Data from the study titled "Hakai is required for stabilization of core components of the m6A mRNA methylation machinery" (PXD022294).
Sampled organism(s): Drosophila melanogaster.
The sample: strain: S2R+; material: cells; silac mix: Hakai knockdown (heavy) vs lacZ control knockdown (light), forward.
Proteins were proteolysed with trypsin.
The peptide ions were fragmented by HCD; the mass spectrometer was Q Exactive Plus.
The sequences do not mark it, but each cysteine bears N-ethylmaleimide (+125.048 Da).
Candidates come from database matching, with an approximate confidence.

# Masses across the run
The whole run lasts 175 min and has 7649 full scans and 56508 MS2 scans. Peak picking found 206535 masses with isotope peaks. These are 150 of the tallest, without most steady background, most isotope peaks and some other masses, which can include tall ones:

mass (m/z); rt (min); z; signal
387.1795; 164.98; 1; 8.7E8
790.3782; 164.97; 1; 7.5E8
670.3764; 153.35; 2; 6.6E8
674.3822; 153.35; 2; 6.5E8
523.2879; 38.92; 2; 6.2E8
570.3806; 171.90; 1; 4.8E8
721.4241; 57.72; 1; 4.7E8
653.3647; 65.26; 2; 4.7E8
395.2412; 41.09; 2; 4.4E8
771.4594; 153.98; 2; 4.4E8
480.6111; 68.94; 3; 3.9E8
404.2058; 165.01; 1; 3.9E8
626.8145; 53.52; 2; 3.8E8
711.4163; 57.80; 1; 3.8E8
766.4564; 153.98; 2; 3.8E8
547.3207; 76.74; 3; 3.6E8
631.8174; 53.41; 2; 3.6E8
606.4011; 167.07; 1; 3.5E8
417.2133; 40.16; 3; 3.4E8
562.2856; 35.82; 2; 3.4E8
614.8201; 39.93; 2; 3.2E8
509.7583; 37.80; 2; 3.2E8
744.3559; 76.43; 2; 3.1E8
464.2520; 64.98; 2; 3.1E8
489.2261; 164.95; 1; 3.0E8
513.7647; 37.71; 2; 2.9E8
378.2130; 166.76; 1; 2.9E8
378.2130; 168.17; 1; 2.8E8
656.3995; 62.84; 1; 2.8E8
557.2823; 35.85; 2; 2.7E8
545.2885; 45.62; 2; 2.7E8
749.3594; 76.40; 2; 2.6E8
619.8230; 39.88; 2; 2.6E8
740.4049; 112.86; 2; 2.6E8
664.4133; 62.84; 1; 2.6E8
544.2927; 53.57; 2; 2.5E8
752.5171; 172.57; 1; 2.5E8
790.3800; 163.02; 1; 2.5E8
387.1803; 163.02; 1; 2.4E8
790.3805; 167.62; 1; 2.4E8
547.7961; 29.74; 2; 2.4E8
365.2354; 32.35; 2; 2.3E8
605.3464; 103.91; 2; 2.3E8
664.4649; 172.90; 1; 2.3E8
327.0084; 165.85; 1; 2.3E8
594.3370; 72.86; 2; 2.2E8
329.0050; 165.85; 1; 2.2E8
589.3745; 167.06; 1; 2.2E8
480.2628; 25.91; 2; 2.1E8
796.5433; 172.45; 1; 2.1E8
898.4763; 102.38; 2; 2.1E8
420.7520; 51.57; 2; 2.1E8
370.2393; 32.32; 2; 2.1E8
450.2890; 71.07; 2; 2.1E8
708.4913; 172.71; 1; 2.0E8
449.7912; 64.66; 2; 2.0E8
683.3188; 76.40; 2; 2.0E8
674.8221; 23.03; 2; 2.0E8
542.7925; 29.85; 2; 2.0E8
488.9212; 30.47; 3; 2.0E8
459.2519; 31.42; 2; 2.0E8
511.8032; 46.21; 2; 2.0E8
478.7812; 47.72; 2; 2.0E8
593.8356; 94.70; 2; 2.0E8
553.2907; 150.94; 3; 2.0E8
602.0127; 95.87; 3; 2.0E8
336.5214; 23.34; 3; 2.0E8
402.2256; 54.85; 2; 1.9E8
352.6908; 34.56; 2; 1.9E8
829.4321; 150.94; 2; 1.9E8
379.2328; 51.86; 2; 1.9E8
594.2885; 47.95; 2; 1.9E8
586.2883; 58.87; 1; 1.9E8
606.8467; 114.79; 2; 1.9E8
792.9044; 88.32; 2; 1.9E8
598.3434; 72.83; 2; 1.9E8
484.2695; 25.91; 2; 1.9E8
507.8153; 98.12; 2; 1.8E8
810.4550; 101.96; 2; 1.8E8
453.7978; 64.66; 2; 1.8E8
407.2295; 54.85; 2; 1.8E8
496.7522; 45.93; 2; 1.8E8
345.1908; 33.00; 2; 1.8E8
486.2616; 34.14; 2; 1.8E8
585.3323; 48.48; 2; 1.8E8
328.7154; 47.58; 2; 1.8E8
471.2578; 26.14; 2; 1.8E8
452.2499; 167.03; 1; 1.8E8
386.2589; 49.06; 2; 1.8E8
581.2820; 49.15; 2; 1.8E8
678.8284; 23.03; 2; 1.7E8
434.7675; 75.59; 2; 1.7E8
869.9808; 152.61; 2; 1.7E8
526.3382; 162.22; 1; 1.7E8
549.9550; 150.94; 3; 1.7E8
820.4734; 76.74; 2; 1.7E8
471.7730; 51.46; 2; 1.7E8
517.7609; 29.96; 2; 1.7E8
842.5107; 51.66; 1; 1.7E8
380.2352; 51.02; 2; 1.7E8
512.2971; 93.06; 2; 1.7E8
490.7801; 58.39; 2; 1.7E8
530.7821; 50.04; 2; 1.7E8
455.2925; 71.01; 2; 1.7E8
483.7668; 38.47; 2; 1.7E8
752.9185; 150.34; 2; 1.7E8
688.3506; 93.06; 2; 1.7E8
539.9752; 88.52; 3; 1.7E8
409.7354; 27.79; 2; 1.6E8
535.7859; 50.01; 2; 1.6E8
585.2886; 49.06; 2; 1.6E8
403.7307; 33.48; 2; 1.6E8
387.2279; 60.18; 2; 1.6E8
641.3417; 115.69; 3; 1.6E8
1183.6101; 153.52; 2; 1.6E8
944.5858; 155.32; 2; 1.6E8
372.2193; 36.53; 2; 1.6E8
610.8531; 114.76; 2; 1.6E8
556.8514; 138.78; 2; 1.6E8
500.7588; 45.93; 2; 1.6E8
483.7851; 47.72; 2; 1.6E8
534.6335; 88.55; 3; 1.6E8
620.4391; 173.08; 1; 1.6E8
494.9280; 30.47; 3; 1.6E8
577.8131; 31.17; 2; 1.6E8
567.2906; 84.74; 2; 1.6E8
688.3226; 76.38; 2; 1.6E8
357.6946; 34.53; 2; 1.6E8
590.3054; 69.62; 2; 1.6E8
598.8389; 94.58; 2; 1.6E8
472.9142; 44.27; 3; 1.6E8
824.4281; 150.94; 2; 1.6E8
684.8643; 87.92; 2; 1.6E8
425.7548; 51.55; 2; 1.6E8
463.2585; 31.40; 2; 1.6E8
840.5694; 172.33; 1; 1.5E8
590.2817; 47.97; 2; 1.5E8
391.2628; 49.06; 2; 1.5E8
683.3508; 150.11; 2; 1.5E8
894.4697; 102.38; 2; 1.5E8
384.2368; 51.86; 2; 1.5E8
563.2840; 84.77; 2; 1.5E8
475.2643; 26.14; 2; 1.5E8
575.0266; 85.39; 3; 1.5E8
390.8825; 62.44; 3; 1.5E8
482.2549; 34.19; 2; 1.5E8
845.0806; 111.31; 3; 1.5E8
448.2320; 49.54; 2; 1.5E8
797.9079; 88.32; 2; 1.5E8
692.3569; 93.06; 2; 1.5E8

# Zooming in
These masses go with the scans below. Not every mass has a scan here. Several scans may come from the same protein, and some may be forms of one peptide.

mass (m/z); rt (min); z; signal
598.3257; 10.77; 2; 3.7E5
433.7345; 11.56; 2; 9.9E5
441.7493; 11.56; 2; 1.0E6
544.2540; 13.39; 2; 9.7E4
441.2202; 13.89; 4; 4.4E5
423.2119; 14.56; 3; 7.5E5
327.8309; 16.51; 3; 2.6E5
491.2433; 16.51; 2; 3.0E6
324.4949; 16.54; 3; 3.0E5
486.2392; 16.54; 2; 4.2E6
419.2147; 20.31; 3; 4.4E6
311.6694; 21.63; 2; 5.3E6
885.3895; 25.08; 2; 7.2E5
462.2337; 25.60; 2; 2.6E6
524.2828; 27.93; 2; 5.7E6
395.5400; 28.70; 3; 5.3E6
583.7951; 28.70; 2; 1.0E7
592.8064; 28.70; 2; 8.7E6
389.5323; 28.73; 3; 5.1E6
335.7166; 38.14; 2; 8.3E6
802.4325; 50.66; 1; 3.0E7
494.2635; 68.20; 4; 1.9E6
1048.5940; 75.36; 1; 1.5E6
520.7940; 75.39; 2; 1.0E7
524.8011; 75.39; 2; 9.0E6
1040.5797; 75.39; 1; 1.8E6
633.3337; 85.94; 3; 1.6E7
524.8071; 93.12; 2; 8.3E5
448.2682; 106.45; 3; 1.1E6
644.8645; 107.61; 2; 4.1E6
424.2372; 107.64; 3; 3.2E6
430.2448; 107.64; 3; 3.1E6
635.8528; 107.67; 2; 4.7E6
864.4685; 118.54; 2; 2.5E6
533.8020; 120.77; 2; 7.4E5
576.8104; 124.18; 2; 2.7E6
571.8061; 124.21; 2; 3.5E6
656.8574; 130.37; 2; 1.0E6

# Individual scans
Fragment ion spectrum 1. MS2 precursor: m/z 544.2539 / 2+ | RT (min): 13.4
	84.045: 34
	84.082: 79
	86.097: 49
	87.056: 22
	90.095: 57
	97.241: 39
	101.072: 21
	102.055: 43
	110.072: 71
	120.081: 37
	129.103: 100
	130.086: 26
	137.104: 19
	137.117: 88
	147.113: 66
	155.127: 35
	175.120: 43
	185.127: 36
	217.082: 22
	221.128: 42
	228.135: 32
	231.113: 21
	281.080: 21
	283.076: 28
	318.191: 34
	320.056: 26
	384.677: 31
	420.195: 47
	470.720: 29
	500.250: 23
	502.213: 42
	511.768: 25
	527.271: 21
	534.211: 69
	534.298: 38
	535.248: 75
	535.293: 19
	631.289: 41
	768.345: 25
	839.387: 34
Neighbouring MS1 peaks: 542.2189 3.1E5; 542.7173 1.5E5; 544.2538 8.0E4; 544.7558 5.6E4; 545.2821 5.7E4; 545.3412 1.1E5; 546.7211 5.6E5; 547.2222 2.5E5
Candidates: {"FTAHMESHK": 0.99}
Peak identities: 84.045 imm(E-H2O), 84.082 imm(K-NH3), 102.055 imm(E), 110.072 imm(H), 120.081 imm(F), 129.103 y1-H2O+, 130.086 y1-NH3+, 147.113 y1+, 221.128 a2+, 231.113 b2-H2O+, 384.677 y6++, 420.195 y7++, 470.720 y8++, 500.250 y4+, 535.248 prec-H2O++, 631.289 y5+, 768.345 y6+, 839.387 y7+

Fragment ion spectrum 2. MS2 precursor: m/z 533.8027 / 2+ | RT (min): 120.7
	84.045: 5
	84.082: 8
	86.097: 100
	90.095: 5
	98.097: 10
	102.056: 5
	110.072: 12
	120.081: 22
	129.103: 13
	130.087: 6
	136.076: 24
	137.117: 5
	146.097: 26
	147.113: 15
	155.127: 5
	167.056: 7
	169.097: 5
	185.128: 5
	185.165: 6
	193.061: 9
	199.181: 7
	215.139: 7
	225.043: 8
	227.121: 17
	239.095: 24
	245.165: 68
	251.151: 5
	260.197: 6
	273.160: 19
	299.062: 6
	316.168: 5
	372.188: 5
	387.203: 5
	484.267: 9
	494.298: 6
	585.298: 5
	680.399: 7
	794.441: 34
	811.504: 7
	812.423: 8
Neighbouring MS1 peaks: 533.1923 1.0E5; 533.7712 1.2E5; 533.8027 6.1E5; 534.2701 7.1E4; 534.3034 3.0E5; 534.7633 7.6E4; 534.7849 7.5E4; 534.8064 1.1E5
Candidates: {"[Delta:H(2)C(2)]-VFNSVAYLK": 0.75}
Peak identities: 84.082 imm(K-NH3), 86.097 imm(L/I), 98.097 a1+, 120.081 imm(F), 129.103 y1-H2O+, 130.087 y1-NH3+, 136.076 imm(Y), 147.113 y1+, 245.165 a2+, 260.197 y2+, 273.160 b2+, 372.188 internal NSVA, 387.203 b3+, 494.298 y4+, 680.399 y6+, 794.441 y7+

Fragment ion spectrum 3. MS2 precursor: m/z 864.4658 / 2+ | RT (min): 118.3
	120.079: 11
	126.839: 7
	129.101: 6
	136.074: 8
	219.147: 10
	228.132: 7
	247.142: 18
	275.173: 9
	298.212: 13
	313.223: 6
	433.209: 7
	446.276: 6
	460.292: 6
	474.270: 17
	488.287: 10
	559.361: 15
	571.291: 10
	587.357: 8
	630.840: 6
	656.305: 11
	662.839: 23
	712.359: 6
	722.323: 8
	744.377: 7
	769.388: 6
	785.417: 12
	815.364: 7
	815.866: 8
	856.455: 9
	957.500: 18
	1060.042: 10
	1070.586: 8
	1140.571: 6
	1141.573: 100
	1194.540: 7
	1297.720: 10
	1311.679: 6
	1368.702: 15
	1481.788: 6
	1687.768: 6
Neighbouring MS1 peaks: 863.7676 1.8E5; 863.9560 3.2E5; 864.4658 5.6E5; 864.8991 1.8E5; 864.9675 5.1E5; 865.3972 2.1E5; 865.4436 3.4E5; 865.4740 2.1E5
Candidates: {"VFLGGLPSNVTETDLR[Label:13C(6)15N(4)]": 0.99}
Peak identities: 120.079 imm(F), 219.147 a2+, 247.142 b2+, 298.212 y2+, 446.276 a5+, 474.270 b5+, 559.361 a6+, 571.291 y10++, 587.357 b6+, 744.377 y6+, 1141.573 y10+, 1311.679 y12+, 1368.702 y13+, 1481.788 y14+

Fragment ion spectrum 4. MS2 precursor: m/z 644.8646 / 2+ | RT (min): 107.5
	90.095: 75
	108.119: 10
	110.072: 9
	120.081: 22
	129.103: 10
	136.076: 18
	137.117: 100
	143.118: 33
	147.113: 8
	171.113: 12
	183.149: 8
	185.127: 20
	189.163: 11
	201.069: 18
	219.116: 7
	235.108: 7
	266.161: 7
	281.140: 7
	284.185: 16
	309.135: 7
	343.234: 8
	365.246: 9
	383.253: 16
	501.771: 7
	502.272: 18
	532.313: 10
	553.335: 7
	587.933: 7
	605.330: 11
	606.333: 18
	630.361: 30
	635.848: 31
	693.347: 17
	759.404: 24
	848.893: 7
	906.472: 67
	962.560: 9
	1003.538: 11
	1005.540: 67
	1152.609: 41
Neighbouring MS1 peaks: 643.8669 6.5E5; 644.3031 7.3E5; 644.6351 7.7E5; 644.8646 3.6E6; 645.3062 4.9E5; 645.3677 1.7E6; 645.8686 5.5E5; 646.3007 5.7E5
Candidates: {"K[Label:13C(6)15N(2)]FVFEGFLQR[Label:13C(6)15N(4)]": 0.99}
Peak identities: 120.081 imm(F), 185.127 y1+, 284.185 b2+, 365.246 b3-H2O+, 383.253 b3+, 630.361 y5+, 759.404 y6+, 906.472 y7+, 1005.540 y8+, 1152.609 y9+

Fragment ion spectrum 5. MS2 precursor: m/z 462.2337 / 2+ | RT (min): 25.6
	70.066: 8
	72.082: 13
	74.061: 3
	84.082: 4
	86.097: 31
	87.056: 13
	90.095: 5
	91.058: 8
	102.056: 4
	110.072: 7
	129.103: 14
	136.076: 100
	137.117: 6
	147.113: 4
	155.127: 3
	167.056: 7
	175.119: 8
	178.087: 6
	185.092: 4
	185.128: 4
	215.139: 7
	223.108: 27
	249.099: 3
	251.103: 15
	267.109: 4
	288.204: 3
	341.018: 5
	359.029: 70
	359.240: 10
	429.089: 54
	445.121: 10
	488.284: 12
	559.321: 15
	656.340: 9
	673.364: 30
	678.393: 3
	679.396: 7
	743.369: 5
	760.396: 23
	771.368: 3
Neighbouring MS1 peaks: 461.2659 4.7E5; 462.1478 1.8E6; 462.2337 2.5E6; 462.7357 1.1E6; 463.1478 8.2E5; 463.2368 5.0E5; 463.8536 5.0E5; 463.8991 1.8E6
Candidates: {"YSNAEALR": 0.99}
Peak identities: 86.097 imm(L/I), 87.056 imm(N), 102.056 imm(E), 136.076 imm(Y), 175.119 y1+, 185.128 internal AL, 223.108 a2+, 251.103 b2+, 288.204 y2+, 359.240 y3+, 488.284 y4+, 559.321 y5+, 656.340 y6-NH3+, 673.364 y6+, 743.369 y7-NH3+, 760.396 y7+

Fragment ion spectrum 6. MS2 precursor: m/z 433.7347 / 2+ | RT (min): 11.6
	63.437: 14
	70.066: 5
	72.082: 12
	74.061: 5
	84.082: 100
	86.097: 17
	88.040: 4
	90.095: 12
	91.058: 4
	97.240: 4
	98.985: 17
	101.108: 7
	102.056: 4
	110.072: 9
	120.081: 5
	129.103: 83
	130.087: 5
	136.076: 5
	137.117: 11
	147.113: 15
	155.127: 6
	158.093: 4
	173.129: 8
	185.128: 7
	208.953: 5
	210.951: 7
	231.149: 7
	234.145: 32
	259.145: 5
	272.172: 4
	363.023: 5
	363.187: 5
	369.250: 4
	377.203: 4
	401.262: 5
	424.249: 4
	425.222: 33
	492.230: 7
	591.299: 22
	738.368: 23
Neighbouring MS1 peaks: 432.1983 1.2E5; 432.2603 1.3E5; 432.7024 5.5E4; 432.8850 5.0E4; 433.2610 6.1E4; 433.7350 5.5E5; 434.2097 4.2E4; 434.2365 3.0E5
Candidates: {"KFVEESK": 0.99}
Peak identities: 72.082 imm(V), 84.082 imm(K-NH3), 101.108 a1+, 102.056 imm(E), 120.081 imm(F), 129.103 y1-H2O+, 130.087 y1-NH3+, 147.113 y1+, 234.145 y2+, 259.145 b2-NH3+, 363.187 y3+, 425.222 prec-NH3++, 492.230 y4+, 591.299 y5+, 738.368 y6+

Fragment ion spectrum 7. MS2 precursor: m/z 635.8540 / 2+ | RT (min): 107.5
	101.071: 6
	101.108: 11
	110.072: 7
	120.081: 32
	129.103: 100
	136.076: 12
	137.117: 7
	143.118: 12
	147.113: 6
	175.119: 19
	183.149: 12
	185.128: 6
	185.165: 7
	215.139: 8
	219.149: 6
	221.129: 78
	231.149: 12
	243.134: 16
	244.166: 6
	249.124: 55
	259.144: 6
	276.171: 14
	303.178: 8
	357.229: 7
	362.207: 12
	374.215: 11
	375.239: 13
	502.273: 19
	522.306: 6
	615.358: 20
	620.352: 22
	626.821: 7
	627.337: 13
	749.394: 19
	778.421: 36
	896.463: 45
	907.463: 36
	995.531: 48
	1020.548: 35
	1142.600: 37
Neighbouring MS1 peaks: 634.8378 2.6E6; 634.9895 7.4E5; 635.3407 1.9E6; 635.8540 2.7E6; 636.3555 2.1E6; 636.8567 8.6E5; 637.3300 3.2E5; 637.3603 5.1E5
Candidates: {"KFVFEGFLQR": 0.99}
Peak identities: 101.071 imm(Q), 101.108 a1+, 120.081 imm(F), 175.119 y1+, 259.144 b2-NH3+, 276.171 b2+, 303.178 y2+, 357.229 b3-H2O+, 375.239 b3+, 522.306 b4+, 620.352 y5+, 627.337 prec-NH3++, 749.394 y6+, 896.463 y7+, 995.531 y8+, 1142.600 y9+
Likely also present: TFLEYLQAQR, 2+, precursor 634.84. Ions: 249.124 b2+, 362.207 b3+, 374.215 y3+, 502.273 y4+, 615.358 y5+, 778.421 y6+, 907.463 y7+, 1020.548 y8+

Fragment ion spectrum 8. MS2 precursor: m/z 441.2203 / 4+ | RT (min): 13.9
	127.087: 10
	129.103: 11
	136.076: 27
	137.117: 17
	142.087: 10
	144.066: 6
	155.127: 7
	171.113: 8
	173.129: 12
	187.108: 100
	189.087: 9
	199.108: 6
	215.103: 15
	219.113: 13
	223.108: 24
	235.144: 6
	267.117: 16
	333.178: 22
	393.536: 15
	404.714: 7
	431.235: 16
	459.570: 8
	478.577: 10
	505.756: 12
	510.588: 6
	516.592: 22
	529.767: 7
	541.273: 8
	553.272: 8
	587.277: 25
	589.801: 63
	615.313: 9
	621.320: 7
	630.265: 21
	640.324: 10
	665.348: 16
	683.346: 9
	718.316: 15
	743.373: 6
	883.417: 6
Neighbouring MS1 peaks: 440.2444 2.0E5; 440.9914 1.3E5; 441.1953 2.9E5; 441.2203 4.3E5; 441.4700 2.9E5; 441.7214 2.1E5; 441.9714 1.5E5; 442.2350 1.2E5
Candidates: {"DVGGGPTPAHAHPHAQGR": 0.99}
Peak identities: 171.113 internal PT-CO, 187.108 a2+, 199.108 internal PT, 215.103 b2+, 333.178 y6++, 393.536 y11+++, 431.235 y4+, 459.570 y13+++, 478.577 y14+++, 505.756 y9++, 516.592 y16+++, 541.273 y10++, 589.801 y11++, 640.324 y12++, 665.348 y6+

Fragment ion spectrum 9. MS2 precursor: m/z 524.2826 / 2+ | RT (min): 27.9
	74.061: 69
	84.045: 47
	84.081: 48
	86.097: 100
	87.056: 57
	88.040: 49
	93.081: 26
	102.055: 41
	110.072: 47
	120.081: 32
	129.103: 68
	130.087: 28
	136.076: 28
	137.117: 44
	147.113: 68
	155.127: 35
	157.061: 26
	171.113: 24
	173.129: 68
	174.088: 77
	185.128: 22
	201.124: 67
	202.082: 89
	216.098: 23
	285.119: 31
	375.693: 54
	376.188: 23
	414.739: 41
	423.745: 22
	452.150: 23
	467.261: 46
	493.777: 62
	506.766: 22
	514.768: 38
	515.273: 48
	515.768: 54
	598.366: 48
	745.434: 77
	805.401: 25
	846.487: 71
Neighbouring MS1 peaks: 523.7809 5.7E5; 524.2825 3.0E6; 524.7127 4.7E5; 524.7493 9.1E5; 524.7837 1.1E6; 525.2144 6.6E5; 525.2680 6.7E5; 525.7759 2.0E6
Candidates: no peptide assigned

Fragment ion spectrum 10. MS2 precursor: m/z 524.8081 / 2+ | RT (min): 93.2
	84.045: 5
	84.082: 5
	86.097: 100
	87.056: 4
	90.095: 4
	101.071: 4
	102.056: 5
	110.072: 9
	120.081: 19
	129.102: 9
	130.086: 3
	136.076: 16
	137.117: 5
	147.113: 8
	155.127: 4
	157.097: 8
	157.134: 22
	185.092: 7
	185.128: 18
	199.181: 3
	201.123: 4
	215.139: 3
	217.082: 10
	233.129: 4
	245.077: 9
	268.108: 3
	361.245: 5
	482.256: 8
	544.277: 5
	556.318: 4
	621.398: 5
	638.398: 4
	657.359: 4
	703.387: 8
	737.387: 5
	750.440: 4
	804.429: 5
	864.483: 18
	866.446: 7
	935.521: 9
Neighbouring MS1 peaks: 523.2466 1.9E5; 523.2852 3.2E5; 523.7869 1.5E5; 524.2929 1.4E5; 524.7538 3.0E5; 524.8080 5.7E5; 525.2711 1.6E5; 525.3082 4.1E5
Candidates: {"LANEFLTLK": 0.99}
Peak identities: 84.045 imm(E-H2O), 84.082 imm(K-NH3), 86.097 imm(L/I), 87.056 imm(N), 102.056 imm(E), 120.081 imm(F), 129.102 y1-H2O+, 130.086 y1-NH3+, 147.113 y1+, 157.134 a2+, 185.128 b2+, 215.139 internal LT, 361.245 y3+, 621.398 y5+, 750.440 y6+, 864.483 y7+, 935.521 y8+

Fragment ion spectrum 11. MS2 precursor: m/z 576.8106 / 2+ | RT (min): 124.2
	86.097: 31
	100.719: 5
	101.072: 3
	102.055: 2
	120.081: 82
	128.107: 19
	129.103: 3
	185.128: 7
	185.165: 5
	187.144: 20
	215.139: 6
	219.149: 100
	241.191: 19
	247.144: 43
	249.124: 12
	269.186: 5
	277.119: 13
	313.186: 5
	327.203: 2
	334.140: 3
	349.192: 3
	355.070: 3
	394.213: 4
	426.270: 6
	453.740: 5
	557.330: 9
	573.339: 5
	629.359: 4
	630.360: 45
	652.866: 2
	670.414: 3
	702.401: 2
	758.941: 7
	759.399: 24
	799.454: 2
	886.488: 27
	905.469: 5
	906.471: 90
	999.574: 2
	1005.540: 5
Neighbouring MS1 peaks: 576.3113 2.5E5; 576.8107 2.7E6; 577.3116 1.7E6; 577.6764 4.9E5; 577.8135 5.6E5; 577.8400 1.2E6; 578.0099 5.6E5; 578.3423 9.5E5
Against scan 4, this peptide measures about 136.11 Da lighter. The peaks in common include that scan's y1+, y5+, y6+, y7+ and y8+. Moved by the same mass: that scan's b3+ to 247.144 (b2+ here).
Candidates: {"FVFEGFLQR[Label:13C(6)15N(4)]": 0.99}
Peak identities: 86.097 imm(L/I), 101.072 imm(Q), 102.055 imm(E), 120.081 imm(F), 185.128 y1+, 219.149 a2+, 247.144 b2+, 249.124 internal FE-CO, 277.119 internal FE, 313.186 y2+, 334.140 internal FEG, 394.213 b3+, 426.270 y3+, 453.740 y7++, 573.339 y4+, 630.360 y5+, 759.399 y6+, 906.471 y7+, 1005.540 y8+

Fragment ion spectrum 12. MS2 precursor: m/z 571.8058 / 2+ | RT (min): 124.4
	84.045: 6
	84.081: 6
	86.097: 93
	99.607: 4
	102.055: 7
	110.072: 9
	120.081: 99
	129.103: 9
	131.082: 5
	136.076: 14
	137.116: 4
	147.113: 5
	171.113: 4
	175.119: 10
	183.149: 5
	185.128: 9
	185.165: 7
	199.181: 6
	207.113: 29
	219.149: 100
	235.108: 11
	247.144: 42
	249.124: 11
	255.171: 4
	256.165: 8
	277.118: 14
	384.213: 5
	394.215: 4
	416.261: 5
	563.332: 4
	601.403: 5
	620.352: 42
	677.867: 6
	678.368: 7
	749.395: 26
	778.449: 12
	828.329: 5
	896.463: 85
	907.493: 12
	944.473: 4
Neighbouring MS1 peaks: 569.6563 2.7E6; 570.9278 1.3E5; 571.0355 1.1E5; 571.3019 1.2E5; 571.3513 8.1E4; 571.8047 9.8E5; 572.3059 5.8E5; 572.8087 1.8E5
Against scan 11, this peptide measures about 10.01 Da lighter. Shared peaks include scan 11's b2+ and b3+. Moved by the same mass: scan 11's y1+ to 175.119, y3+ to 416.261, y4+ to 563.332, y5+ to 620.352, y6+ to 749.395.
Candidates: {"FVFEGFLQR": 0.99}
Peak identities: 84.045 imm(E-H2O), 86.097 imm(L/I), 102.055 imm(E), 120.081 imm(F), 175.119 y1+, 219.149 a2+, 247.144 b2+, 249.124 internal FE-CO, 277.118 internal FE, 394.215 b3+, 416.261 y3+, 563.332 y4+, 620.352 y5+, 749.395 y6+, 896.463 y7+

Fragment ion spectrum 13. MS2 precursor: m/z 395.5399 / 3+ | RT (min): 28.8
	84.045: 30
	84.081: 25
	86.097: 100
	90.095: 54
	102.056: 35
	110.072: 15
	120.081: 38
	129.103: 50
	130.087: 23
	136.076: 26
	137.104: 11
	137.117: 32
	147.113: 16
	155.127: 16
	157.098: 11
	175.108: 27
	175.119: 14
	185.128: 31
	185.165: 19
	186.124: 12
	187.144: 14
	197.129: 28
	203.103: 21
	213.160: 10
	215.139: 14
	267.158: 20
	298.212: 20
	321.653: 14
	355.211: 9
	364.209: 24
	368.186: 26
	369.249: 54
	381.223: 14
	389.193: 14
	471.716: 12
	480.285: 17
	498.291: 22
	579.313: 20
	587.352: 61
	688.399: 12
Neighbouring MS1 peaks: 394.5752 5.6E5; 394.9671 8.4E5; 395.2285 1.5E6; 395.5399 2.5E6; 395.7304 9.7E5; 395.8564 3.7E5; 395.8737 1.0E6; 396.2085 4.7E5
Candidates: {"DK[Label:13C(6)15N(2)]YSNAEALR[Label:13C(6)15N(4)]": 0.55}
Peak identities: 84.045 imm(E-H2O), 86.097 imm(L/I), 102.056 imm(E), 136.076 imm(Y), 185.128 y1+, 298.212 y2+, 369.249 y3+, 480.285 y4-H2O+, 498.291 y4+

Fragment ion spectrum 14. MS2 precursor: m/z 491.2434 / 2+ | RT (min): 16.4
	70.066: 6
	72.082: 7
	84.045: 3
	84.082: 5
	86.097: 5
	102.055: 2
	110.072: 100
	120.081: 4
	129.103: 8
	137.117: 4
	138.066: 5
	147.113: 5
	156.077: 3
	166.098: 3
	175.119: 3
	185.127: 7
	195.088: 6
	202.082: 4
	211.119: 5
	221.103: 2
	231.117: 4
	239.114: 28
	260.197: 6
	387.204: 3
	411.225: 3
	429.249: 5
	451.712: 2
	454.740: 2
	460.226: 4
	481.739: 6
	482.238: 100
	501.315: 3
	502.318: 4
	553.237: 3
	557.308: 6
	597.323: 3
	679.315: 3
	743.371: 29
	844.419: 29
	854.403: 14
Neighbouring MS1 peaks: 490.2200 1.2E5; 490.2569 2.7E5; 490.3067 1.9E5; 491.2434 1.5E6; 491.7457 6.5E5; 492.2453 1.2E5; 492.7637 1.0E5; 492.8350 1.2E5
Candidates: {"HTGEQPFR[Label:13C(6)15N(4)]": 0.99}
Peak identities: 70.066 imm(P), 84.045 imm(E-H2O), 102.055 imm(E), 110.072 imm(H), 120.081 imm(F), 185.127 y1+, 211.119 a2+, 221.103 b2-H2O+, 239.114 b2+, 429.249 y3+, 482.238 prec-H2O++, 553.237 b5+, 557.308 y4+, 743.371 y6+, 844.419 y7+

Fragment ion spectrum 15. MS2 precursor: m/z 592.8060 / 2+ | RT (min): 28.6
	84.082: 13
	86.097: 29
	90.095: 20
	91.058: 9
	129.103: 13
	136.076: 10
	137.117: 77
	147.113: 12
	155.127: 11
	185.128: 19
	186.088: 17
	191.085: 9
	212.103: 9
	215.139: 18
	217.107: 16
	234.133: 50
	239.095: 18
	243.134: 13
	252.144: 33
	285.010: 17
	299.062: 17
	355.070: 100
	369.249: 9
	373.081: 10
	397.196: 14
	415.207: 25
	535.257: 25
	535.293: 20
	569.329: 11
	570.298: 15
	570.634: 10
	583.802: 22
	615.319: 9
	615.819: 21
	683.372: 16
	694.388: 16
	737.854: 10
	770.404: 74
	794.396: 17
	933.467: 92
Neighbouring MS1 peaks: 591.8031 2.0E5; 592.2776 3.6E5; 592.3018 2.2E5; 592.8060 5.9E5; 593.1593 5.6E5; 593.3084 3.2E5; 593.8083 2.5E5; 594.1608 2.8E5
Candidates: {"DK[Label:13C(6)15N(2)]YSNAEALR[Label:13C(6)15N(4)]": 0.99}
Peak identities: 86.097 imm(L/I), 136.076 imm(Y), 185.128 y1+, 186.088 internal NA, 234.133 b2-H2O+, 252.144 b2+, 369.249 y3+, 397.196 b3-H2O+, 415.207 b3+, 535.293 y9++, 569.329 y5+, 583.802 prec-H2O++, 683.372 y6+, 770.404 y7+, 933.467 y8+

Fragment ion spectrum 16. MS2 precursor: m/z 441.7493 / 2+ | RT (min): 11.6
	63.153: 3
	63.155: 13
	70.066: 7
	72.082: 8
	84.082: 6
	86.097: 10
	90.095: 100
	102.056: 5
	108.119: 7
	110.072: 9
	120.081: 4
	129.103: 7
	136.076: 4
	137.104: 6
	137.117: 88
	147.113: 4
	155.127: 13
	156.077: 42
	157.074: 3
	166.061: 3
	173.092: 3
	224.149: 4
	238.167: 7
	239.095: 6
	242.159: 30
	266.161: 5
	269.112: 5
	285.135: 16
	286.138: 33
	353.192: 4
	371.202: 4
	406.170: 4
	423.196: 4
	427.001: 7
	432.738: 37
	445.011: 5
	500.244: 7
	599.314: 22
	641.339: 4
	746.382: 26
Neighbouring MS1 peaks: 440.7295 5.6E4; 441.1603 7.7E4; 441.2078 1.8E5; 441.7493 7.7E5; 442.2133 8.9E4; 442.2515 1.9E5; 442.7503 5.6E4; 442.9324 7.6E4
Candidates: {"K[Label:13C(6)15N(2)]FVEESK[Label:13C(6)15N(2)]": 0.99}
Peak identities: 72.082 imm(V), 102.056 imm(E), 120.081 imm(F), 137.117 y1-H2O+, 155.127 y1+, 224.149 y2-H2O+, 242.159 y2+, 353.192 y3-H2O+, 371.202 y3+, 500.244 y4+, 599.314 y5+, 641.339 b5+, 746.382 y6+

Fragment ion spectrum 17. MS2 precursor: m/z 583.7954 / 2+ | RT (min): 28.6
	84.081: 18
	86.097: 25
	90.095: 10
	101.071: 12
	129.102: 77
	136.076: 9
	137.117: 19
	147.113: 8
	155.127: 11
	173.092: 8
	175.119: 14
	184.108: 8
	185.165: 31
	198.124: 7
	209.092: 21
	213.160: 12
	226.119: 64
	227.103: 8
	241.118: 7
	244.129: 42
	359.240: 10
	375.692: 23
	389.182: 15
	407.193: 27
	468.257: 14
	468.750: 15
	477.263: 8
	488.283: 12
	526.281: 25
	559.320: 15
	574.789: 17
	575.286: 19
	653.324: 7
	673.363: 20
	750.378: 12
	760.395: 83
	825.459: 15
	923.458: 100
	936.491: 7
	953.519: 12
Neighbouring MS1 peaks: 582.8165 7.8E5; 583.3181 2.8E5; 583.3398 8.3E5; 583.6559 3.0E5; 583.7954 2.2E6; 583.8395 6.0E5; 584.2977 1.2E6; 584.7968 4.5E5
Compared with scan 5, the neutral mass is about 243.12 Da heavier. Recurring here: scan 5's y1+, y3+, y4+, y5+, y6+ and y7+.
Candidates: {"DKYSNAEALR": 0.99}
Peak identities: 84.081 imm(K-NH3), 86.097 imm(L/I), 136.076 imm(Y), 175.119 y1+, 226.119 b2-H2O+, 227.103 b2-NH3+, 244.129 b2+, 359.240 y3+, 389.182 b3-H2O+, 407.193 b3+, 488.283 y4+, 526.281 y9++, 559.320 y5+, 574.789 prec-H2O++, 575.286 prec-NH3++, 673.363 y6+, 760.395 y7+, 923.458 y8+

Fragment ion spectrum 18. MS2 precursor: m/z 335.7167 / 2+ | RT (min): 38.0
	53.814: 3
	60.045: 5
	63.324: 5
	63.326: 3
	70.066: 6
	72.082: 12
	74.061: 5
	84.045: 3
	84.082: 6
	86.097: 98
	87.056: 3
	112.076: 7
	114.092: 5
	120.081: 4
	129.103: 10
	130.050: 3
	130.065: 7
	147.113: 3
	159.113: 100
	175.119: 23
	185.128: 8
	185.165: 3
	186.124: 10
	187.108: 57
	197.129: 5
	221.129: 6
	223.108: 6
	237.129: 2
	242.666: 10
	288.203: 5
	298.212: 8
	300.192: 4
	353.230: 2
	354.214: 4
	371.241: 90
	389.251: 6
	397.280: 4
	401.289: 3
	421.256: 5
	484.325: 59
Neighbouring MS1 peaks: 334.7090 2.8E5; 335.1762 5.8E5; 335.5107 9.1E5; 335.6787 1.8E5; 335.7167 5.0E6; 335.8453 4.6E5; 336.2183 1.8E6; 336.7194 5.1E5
Candidates: unidentified

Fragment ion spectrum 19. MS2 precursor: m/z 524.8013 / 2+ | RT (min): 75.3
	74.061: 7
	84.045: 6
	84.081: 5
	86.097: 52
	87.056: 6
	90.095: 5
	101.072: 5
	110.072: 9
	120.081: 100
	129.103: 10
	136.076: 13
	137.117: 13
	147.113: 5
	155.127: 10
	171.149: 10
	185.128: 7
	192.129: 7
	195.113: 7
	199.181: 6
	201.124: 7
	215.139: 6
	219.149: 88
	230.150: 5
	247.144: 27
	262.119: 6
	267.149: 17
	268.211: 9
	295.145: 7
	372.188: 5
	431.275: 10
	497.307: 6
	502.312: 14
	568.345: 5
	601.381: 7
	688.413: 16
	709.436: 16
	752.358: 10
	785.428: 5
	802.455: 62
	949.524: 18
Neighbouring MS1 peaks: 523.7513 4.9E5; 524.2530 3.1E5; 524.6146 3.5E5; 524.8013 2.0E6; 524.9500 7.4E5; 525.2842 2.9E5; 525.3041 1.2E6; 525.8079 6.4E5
Candidates: {"VFNSVAYLK[Label:13C(6)15N(2)]": 0.99}
Peak identities: 86.097 imm(L/I), 87.056 imm(N), 120.081 imm(F), 136.076 imm(Y), 137.117 y1-H2O+, 155.127 y1+, 219.149 a2+, 247.144 b2+, 262.119 internal FN, 268.211 y2+, 372.188 internal NSVA, 431.275 y3+, 502.312 y4+, 601.381 y5+, 688.413 y6+, 785.428 y7-NH3+, 802.455 y7+, 949.524 y8+

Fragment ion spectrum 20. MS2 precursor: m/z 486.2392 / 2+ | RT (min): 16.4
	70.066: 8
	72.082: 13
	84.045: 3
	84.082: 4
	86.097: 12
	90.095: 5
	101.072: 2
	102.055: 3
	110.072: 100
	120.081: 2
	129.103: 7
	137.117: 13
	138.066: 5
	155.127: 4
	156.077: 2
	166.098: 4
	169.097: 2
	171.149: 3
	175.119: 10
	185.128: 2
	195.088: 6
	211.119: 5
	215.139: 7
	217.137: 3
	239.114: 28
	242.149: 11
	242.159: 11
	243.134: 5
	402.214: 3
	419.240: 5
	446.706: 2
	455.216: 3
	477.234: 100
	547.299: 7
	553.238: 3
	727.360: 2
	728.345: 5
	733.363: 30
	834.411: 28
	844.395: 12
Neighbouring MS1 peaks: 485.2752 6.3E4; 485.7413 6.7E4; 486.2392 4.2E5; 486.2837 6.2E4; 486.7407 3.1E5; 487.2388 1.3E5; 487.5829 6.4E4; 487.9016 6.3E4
Compared with scan 14, this peptide measures about 10.01 Da lighter. The peaks in common include that scan's b2+ and b5+. Moved by the same mass: that scan's y1+ to 175.119, y3+ to 419.240, y4+ to 547.299, y6+ to 733.363, y7+ to 834.411.
Candidates: {"HTGEQPFR": 0.99}
Peak identities: 70.066 imm(P), 84.045 imm(E-H2O), 101.072 imm(Q), 102.055 imm(E), 110.072 imm(H), 120.081 imm(F), 175.119 y1+, 211.119 a2+, 239.114 b2+, 402.214 y3-NH3+, 419.240 y3+, 477.234 prec-H2O++, 547.299 y4+, 553.238 b5+, 733.363 y6+, 834.411 y7+

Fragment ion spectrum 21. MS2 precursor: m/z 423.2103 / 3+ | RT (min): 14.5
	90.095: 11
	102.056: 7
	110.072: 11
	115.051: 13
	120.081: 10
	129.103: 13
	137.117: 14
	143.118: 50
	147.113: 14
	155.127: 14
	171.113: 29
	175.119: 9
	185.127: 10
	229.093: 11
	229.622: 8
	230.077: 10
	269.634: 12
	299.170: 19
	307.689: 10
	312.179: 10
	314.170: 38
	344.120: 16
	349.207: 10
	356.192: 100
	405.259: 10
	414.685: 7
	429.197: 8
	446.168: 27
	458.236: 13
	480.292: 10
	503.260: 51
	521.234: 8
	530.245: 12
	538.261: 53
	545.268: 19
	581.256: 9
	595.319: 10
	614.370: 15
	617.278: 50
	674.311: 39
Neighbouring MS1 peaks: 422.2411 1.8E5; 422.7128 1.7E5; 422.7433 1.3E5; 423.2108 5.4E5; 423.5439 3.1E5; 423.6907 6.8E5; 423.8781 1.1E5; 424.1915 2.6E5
Candidates: {"QR[Label:13C(6)15N(4)]NEISTDER[Label:13C(6)15N(4)]": 0.99}
Peak identities: 102.056 imm(E), 185.127 y1+, 269.634 b4++, 314.170 y2+, 429.197 y3+, 521.234 b4-NH3+, 530.245 y4+, 538.261 b4+, 617.278 y5+

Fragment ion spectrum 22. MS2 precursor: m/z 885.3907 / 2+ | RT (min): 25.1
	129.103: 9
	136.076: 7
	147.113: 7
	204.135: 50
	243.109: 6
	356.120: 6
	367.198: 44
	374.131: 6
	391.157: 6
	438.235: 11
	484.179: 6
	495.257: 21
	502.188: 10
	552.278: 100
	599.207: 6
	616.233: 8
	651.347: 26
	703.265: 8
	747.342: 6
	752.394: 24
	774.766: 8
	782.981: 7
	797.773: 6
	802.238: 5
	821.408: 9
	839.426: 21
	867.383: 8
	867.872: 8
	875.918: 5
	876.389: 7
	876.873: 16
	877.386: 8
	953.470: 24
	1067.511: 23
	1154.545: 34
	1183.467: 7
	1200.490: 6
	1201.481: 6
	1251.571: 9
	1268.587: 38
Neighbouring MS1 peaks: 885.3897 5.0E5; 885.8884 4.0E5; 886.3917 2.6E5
Candidates: {"DGSGGQNSNNSTVGGAYGK": 0.99}
Peak identities: 129.103 y1-H2O+, 136.076 imm(Y), 147.113 y1+, 204.135 y2+, 243.109 internal QN, 356.120 b5-H2O+, 367.198 y3+, 374.131 b5+, 438.235 y4+, 484.179 b6-H2O+, 495.257 y5+, 502.188 b6+, 552.278 y6+, 599.207 b7-NH3+, 616.233 b7+, 651.347 y7+, 703.265 b8+, 747.342 y16-NH3++, 752.394 y8+, 821.408 y9-H2O+, 839.426 y9+, 876.389 prec-H2O++, 876.873 prec-NH3++, 953.470 y10+, 1067.511 y11+, 1154.545 y12+, 1200.490 b13-H2O+, 1201.481 b13-NH3+, 1251.571 y13-NH3+, 1268.587 y13+

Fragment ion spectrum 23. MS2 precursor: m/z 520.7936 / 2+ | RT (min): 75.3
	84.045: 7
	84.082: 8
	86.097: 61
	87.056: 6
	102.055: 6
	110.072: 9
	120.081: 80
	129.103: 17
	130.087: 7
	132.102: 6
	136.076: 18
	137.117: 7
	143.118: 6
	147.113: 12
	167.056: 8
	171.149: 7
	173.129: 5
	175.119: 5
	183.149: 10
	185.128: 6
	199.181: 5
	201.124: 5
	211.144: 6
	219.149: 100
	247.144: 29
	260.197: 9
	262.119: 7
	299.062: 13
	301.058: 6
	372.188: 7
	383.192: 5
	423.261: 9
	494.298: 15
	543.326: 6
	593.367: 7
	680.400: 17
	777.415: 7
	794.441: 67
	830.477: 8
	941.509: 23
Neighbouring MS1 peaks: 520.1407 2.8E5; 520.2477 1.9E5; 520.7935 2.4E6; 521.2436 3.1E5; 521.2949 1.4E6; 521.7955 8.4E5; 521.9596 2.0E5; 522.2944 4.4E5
Compared with scan 19, the neutral mass is about 8.02 Da lighter. Recurring here: scan 19's b2+. Shifted by that mass: that scan's y1+ to 147.113, y2+ to 260.197, y3+ to 423.261, y4+ to 494.298, y5+ to 593.367.
Candidates: {"VFNSVAYLK": 0.99}
Peak identities: 84.082 imm(K-NH3), 86.097 imm(L/I), 87.056 imm(N), 120.081 imm(F), 129.103 y1-H2O+, 130.087 y1-NH3+, 136.076 imm(Y), 147.113 y1+, 219.149 a2+, 247.144 b2+, 260.197 y2+, 262.119 internal FN, 372.188 internal NSVA, 423.261 y3+, 494.298 y4+, 593.367 y5+, 680.400 y6+, 777.415 y7-NH3+, 794.441 y7+, 941.509 y8+

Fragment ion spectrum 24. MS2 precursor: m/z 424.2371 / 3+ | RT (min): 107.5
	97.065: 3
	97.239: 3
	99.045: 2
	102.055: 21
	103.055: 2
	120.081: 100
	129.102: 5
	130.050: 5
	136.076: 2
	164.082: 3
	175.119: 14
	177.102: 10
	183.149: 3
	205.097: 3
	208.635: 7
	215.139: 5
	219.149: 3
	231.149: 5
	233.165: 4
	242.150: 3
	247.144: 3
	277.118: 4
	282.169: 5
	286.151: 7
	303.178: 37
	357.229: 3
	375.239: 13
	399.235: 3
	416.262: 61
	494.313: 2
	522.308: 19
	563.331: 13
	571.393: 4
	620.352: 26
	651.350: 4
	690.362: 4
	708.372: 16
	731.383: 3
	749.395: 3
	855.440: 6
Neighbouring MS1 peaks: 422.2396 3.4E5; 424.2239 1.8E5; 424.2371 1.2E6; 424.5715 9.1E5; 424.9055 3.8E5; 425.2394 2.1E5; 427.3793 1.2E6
Same neutral mass as scan 7, in a different charge state and at about the same time. Recurring here: scan 7's b3+, b4+, y1+, y2+, y5+ and y6+.
Candidates: {"KFVFEGFLQR": 0.99}
Peak identities: 102.055 imm(E), 120.081 imm(F), 175.119 y1+, 177.102 internal GF-CO, 205.097 internal GF, 208.635 y3++, 219.149 internal FV-CO, 242.150 internal LQ, 247.144 internal FV, 277.118 internal FE, 282.169 y4++, 286.151 y2-NH3+, 303.178 y2+, 357.229 b3-H2O+, 375.239 b3+, 399.235 y3-NH3+, 416.262 y3+, 494.313 a4+, 522.308 b4+, 563.331 y4+, 620.352 y5+, 651.350 b5+, 690.362 b6-H2O+, 708.372 b6+, 731.383 y6-H2O+, 749.395 y6+, 855.440 b7+

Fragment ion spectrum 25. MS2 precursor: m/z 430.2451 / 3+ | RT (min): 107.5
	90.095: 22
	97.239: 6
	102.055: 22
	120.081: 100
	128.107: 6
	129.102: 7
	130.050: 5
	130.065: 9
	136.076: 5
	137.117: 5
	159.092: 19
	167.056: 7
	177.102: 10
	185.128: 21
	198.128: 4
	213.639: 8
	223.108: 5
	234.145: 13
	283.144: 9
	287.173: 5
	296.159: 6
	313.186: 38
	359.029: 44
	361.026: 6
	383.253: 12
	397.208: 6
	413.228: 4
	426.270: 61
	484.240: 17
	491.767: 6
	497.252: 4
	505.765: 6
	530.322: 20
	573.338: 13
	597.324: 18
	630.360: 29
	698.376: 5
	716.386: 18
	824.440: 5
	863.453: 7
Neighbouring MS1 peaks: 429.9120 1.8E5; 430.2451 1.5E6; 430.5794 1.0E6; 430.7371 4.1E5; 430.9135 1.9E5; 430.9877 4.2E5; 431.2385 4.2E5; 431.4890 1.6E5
The same neutral mass as scan 4, at another charge and at about the same time. Recurring here: that scan's b3+, y1+ and y5+.
Candidates: {"K[Label:13C(6)15N(2)]FVFEGFLQR[Label:13C(6)15N(4)]": 0.99}
Peak identities: 102.055 imm(E), 120.081 imm(F), 185.128 y1+, 213.639 y3++, 287.173 y4++, 296.159 y2-NH3+, 313.186 y2+, 383.253 b3+, 426.270 y3+, 530.322 b4+, 573.338 y4+, 630.360 y5+, 698.376 b6-H2O+, 716.386 b6+, 863.453 b7+

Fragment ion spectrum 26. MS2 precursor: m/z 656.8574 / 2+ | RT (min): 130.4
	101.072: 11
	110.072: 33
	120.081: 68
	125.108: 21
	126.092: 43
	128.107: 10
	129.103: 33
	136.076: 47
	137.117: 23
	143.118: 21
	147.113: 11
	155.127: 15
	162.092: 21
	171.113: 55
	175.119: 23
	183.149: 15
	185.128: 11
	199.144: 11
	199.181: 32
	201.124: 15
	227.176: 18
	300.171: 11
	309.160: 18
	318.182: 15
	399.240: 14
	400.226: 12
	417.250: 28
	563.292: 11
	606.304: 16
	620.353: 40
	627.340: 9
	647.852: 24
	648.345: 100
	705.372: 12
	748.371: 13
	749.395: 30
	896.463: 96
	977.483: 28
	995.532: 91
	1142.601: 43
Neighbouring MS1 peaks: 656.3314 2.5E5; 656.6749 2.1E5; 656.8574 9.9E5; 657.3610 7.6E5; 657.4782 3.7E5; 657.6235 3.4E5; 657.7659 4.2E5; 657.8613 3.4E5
Relative to scan 7, the neutral mass is about 42.01 Da heavier. Recurring here: scan 7's y1+, y5+, y6+, y7+, y8+ and y9+. Moved by the same mass: that scan's b2+ to 318.182, b3+ to 417.250.
Candidates: {"[Acetyl]-KFVFEGFLQR": 0.90}
Peak identities: 101.072 imm(Q), 120.081 imm(F), 143.118 a1+, 171.113 b1+, 175.119 y1+, 300.171 b2-H2O+, 318.182 b2+, 399.240 b3-H2O+, 400.226 b3-NH3+, 417.250 b3+, 563.292 y9-NH3++, 620.353 y5+, 647.852 prec-H2O++, 648.345 prec-NH3++, 749.395 y6+, 896.463 y7+, 995.532 y8+, 1142.601 y9+

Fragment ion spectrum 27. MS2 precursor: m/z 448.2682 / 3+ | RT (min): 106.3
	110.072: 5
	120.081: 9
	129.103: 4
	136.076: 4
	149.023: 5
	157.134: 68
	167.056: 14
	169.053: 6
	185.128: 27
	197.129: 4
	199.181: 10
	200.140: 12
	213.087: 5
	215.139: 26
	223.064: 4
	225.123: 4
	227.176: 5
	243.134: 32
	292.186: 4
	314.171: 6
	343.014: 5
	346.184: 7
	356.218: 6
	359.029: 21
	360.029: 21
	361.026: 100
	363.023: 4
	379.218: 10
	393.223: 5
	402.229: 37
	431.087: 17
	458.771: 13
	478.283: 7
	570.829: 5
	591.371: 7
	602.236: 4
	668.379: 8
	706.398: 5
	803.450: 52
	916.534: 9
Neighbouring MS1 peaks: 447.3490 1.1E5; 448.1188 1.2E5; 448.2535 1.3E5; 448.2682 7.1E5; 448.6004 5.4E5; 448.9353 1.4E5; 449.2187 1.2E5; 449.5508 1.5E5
Candidates: unidentified

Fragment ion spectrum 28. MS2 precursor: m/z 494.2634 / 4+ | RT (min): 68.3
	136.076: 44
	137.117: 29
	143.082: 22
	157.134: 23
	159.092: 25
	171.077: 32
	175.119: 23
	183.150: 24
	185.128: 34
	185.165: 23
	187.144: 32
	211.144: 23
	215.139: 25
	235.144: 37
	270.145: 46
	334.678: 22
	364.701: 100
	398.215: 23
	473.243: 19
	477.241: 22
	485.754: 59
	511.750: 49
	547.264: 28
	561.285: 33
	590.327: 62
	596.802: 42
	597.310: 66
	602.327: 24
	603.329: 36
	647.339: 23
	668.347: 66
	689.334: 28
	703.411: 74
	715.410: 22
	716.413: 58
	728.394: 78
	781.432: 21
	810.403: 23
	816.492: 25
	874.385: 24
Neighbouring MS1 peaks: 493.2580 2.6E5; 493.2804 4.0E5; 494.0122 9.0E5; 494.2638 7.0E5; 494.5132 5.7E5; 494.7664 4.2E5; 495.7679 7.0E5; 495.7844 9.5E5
Candidates: {"HQDKLEAEAVALAAQHGGK via the M+1 peak": 0.90}
Peak identities: 334.678 y7++, 398.215 y4+, 511.750 b9++, 561.285 b10++, 596.802 b11++, 597.310 y6+, 668.347 y7+, 781.432 y8+

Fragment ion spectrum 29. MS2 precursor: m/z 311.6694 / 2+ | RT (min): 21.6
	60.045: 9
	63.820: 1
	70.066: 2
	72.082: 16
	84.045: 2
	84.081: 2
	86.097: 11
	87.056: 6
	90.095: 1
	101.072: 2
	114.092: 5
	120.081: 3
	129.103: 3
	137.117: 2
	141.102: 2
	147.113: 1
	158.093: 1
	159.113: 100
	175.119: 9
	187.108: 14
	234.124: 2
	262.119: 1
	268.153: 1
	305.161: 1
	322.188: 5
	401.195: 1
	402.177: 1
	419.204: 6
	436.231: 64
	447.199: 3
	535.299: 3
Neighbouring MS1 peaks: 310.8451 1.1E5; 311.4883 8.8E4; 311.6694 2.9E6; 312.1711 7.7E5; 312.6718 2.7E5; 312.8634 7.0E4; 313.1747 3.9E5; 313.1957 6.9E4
Candidates: no confident match

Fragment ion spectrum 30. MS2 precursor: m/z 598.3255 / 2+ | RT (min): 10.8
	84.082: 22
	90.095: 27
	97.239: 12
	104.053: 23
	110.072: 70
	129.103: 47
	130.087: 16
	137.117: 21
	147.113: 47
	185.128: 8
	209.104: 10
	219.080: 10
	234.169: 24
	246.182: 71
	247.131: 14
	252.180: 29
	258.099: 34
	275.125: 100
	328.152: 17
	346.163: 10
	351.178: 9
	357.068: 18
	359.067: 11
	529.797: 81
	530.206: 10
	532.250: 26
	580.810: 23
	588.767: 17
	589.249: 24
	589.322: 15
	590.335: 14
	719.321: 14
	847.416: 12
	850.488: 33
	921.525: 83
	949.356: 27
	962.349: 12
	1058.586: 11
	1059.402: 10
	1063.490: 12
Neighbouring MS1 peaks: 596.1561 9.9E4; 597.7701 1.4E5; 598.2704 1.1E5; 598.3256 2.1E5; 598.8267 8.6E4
Candidates: {"HHAAAAAAVGSPK[Label:13C(6)15N(2)]": 0.85}
Peak identities: 110.072 imm(H), 137.117 y1-H2O+, 209.104 internal HA, 234.169 y2-H2O+, 247.131 a2+, 252.180 y2+, 275.125 b2+, 328.152 b3-H2O+, 346.163 b3+, 351.178 b8++, 529.797 y12++, 589.322 prec-H2O++, 850.488 y10+, 921.525 y11+, 1058.586 y12+

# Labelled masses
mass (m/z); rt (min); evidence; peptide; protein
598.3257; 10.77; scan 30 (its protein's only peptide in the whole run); HHAAAAAAVGSPK[Label:13C(6)15N(2)]; Hipk (rests on one peptide)
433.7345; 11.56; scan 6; KFVEESK; LD24968p (Q9W403)
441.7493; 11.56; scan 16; K[Label:13C(6)15N(2)]FVEESK[Label:13C(6)15N(2)]; LD24968p (Q9W403)
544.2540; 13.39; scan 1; FTAHMESHK; LD24968p (Q9W403)
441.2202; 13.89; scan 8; DVGGGPTPAHAHPHAQGR; Ten-m
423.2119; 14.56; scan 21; QR[Label:13C(6)15N(4)]NEISTDER[Label:13C(6)15N(4)]; LD24968p (Q9W403)
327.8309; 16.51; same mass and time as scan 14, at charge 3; HTGEQPFR[Label:13C(6)15N(4)]; LD24968p (Q9W403)
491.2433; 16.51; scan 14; HTGEQPFR[Label:13C(6)15N(4)]; LD24968p (Q9W403)
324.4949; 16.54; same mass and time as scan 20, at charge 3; HTGEQPFR; LD24968p (Q9W403)
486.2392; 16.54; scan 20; HTGEQPFR; LD24968p (Q9W403)
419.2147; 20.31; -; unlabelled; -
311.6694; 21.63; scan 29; unlabelled; -
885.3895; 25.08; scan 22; DGSGGQNSNNSTVGGAYGK; Hrb27C
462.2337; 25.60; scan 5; YSNAEALR; LD24968p (Q9W403)
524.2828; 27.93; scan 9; unlabelled; -
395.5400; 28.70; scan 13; DK[Label:13C(6)15N(2)]YSNAEALR[Label:13C(6)15N(4)] (uncertain); LD24968p (Q9W403), if the peptide is right
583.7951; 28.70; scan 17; DKYSNAEALR; LD24968p (Q9W403)
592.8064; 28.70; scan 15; DK[Label:13C(6)15N(2)]YSNAEALR[Label:13C(6)15N(4)]; LD24968p (Q9W403)
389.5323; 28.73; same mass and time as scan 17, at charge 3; DKYSNAEALR; LD24968p (Q9W403)
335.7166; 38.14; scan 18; unlabelled; -
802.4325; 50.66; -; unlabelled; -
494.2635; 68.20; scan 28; HQDKLEAEAVALAAQHGGK via the M+1 peak; LD24968p (Q9W403)
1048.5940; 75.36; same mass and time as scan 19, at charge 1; VFNSVAYLK[Label:13C(6)15N(2)]; LD24968p (Q9W403)
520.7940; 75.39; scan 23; VFNSVAYLK; LD24968p (Q9W403)
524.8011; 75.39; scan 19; VFNSVAYLK[Label:13C(6)15N(2)]; LD24968p (Q9W403)
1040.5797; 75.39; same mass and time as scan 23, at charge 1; VFNSVAYLK; LD24968p (Q9W403)
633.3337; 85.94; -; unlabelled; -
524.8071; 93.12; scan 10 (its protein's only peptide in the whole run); LANEFLTLK; GH02426p (Q7YTY2) (rests on one peptide)
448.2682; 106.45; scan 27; unlabelled; -
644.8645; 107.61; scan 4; K[Label:13C(6)15N(2)]FVFEGFLQR[Label:13C(6)15N(4)]; LD24968p (Q9W403)
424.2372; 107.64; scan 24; KFVFEGFLQR; LD24968p (Q9W403)
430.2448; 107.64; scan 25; K[Label:13C(6)15N(2)]FVFEGFLQR[Label:13C(6)15N(4)]; LD24968p (Q9W403)
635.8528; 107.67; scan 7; KFVFEGFLQR; LD24968p (Q9W403)
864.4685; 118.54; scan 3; VFLGGLPSNVTETDLR[Label:13C(6)15N(4)]; Hrb27C
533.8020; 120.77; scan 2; [Delta:H(2)C(2)]-VFNSVAYLK (uncertain); LD24968p (Q9W403), if the peptide is right
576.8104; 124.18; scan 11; FVFEGFLQR[Label:13C(6)15N(4)]; LD24968p (Q9W403)
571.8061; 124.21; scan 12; FVFEGFLQR; LD24968p (Q9W403)
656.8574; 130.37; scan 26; [Acetyl]-KFVFEGFLQR; LD24968p (Q9W403)

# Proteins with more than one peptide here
- Scans 1, 4, 5, 6, 7, 11, 12, 14, 15, 16, 17, 19, 20, 21, 23, 24, 25, 26 and 28: 10 peptides of LD24968p (Dmel\CG3847, Q9W403). These scans cover residues 211-220, 228-236, 242-249, 256-290, 326-335 and 355-364 of its 380 residues. Scans 2 and 13 may belong here too.
- Scans 3 and 22: 2 peptides of Heterogeneous nuclear ribonucleoprotein 27C (Hrb27C, P48809). These scans cover residues 98-113 and 175-193 of its 421 residues.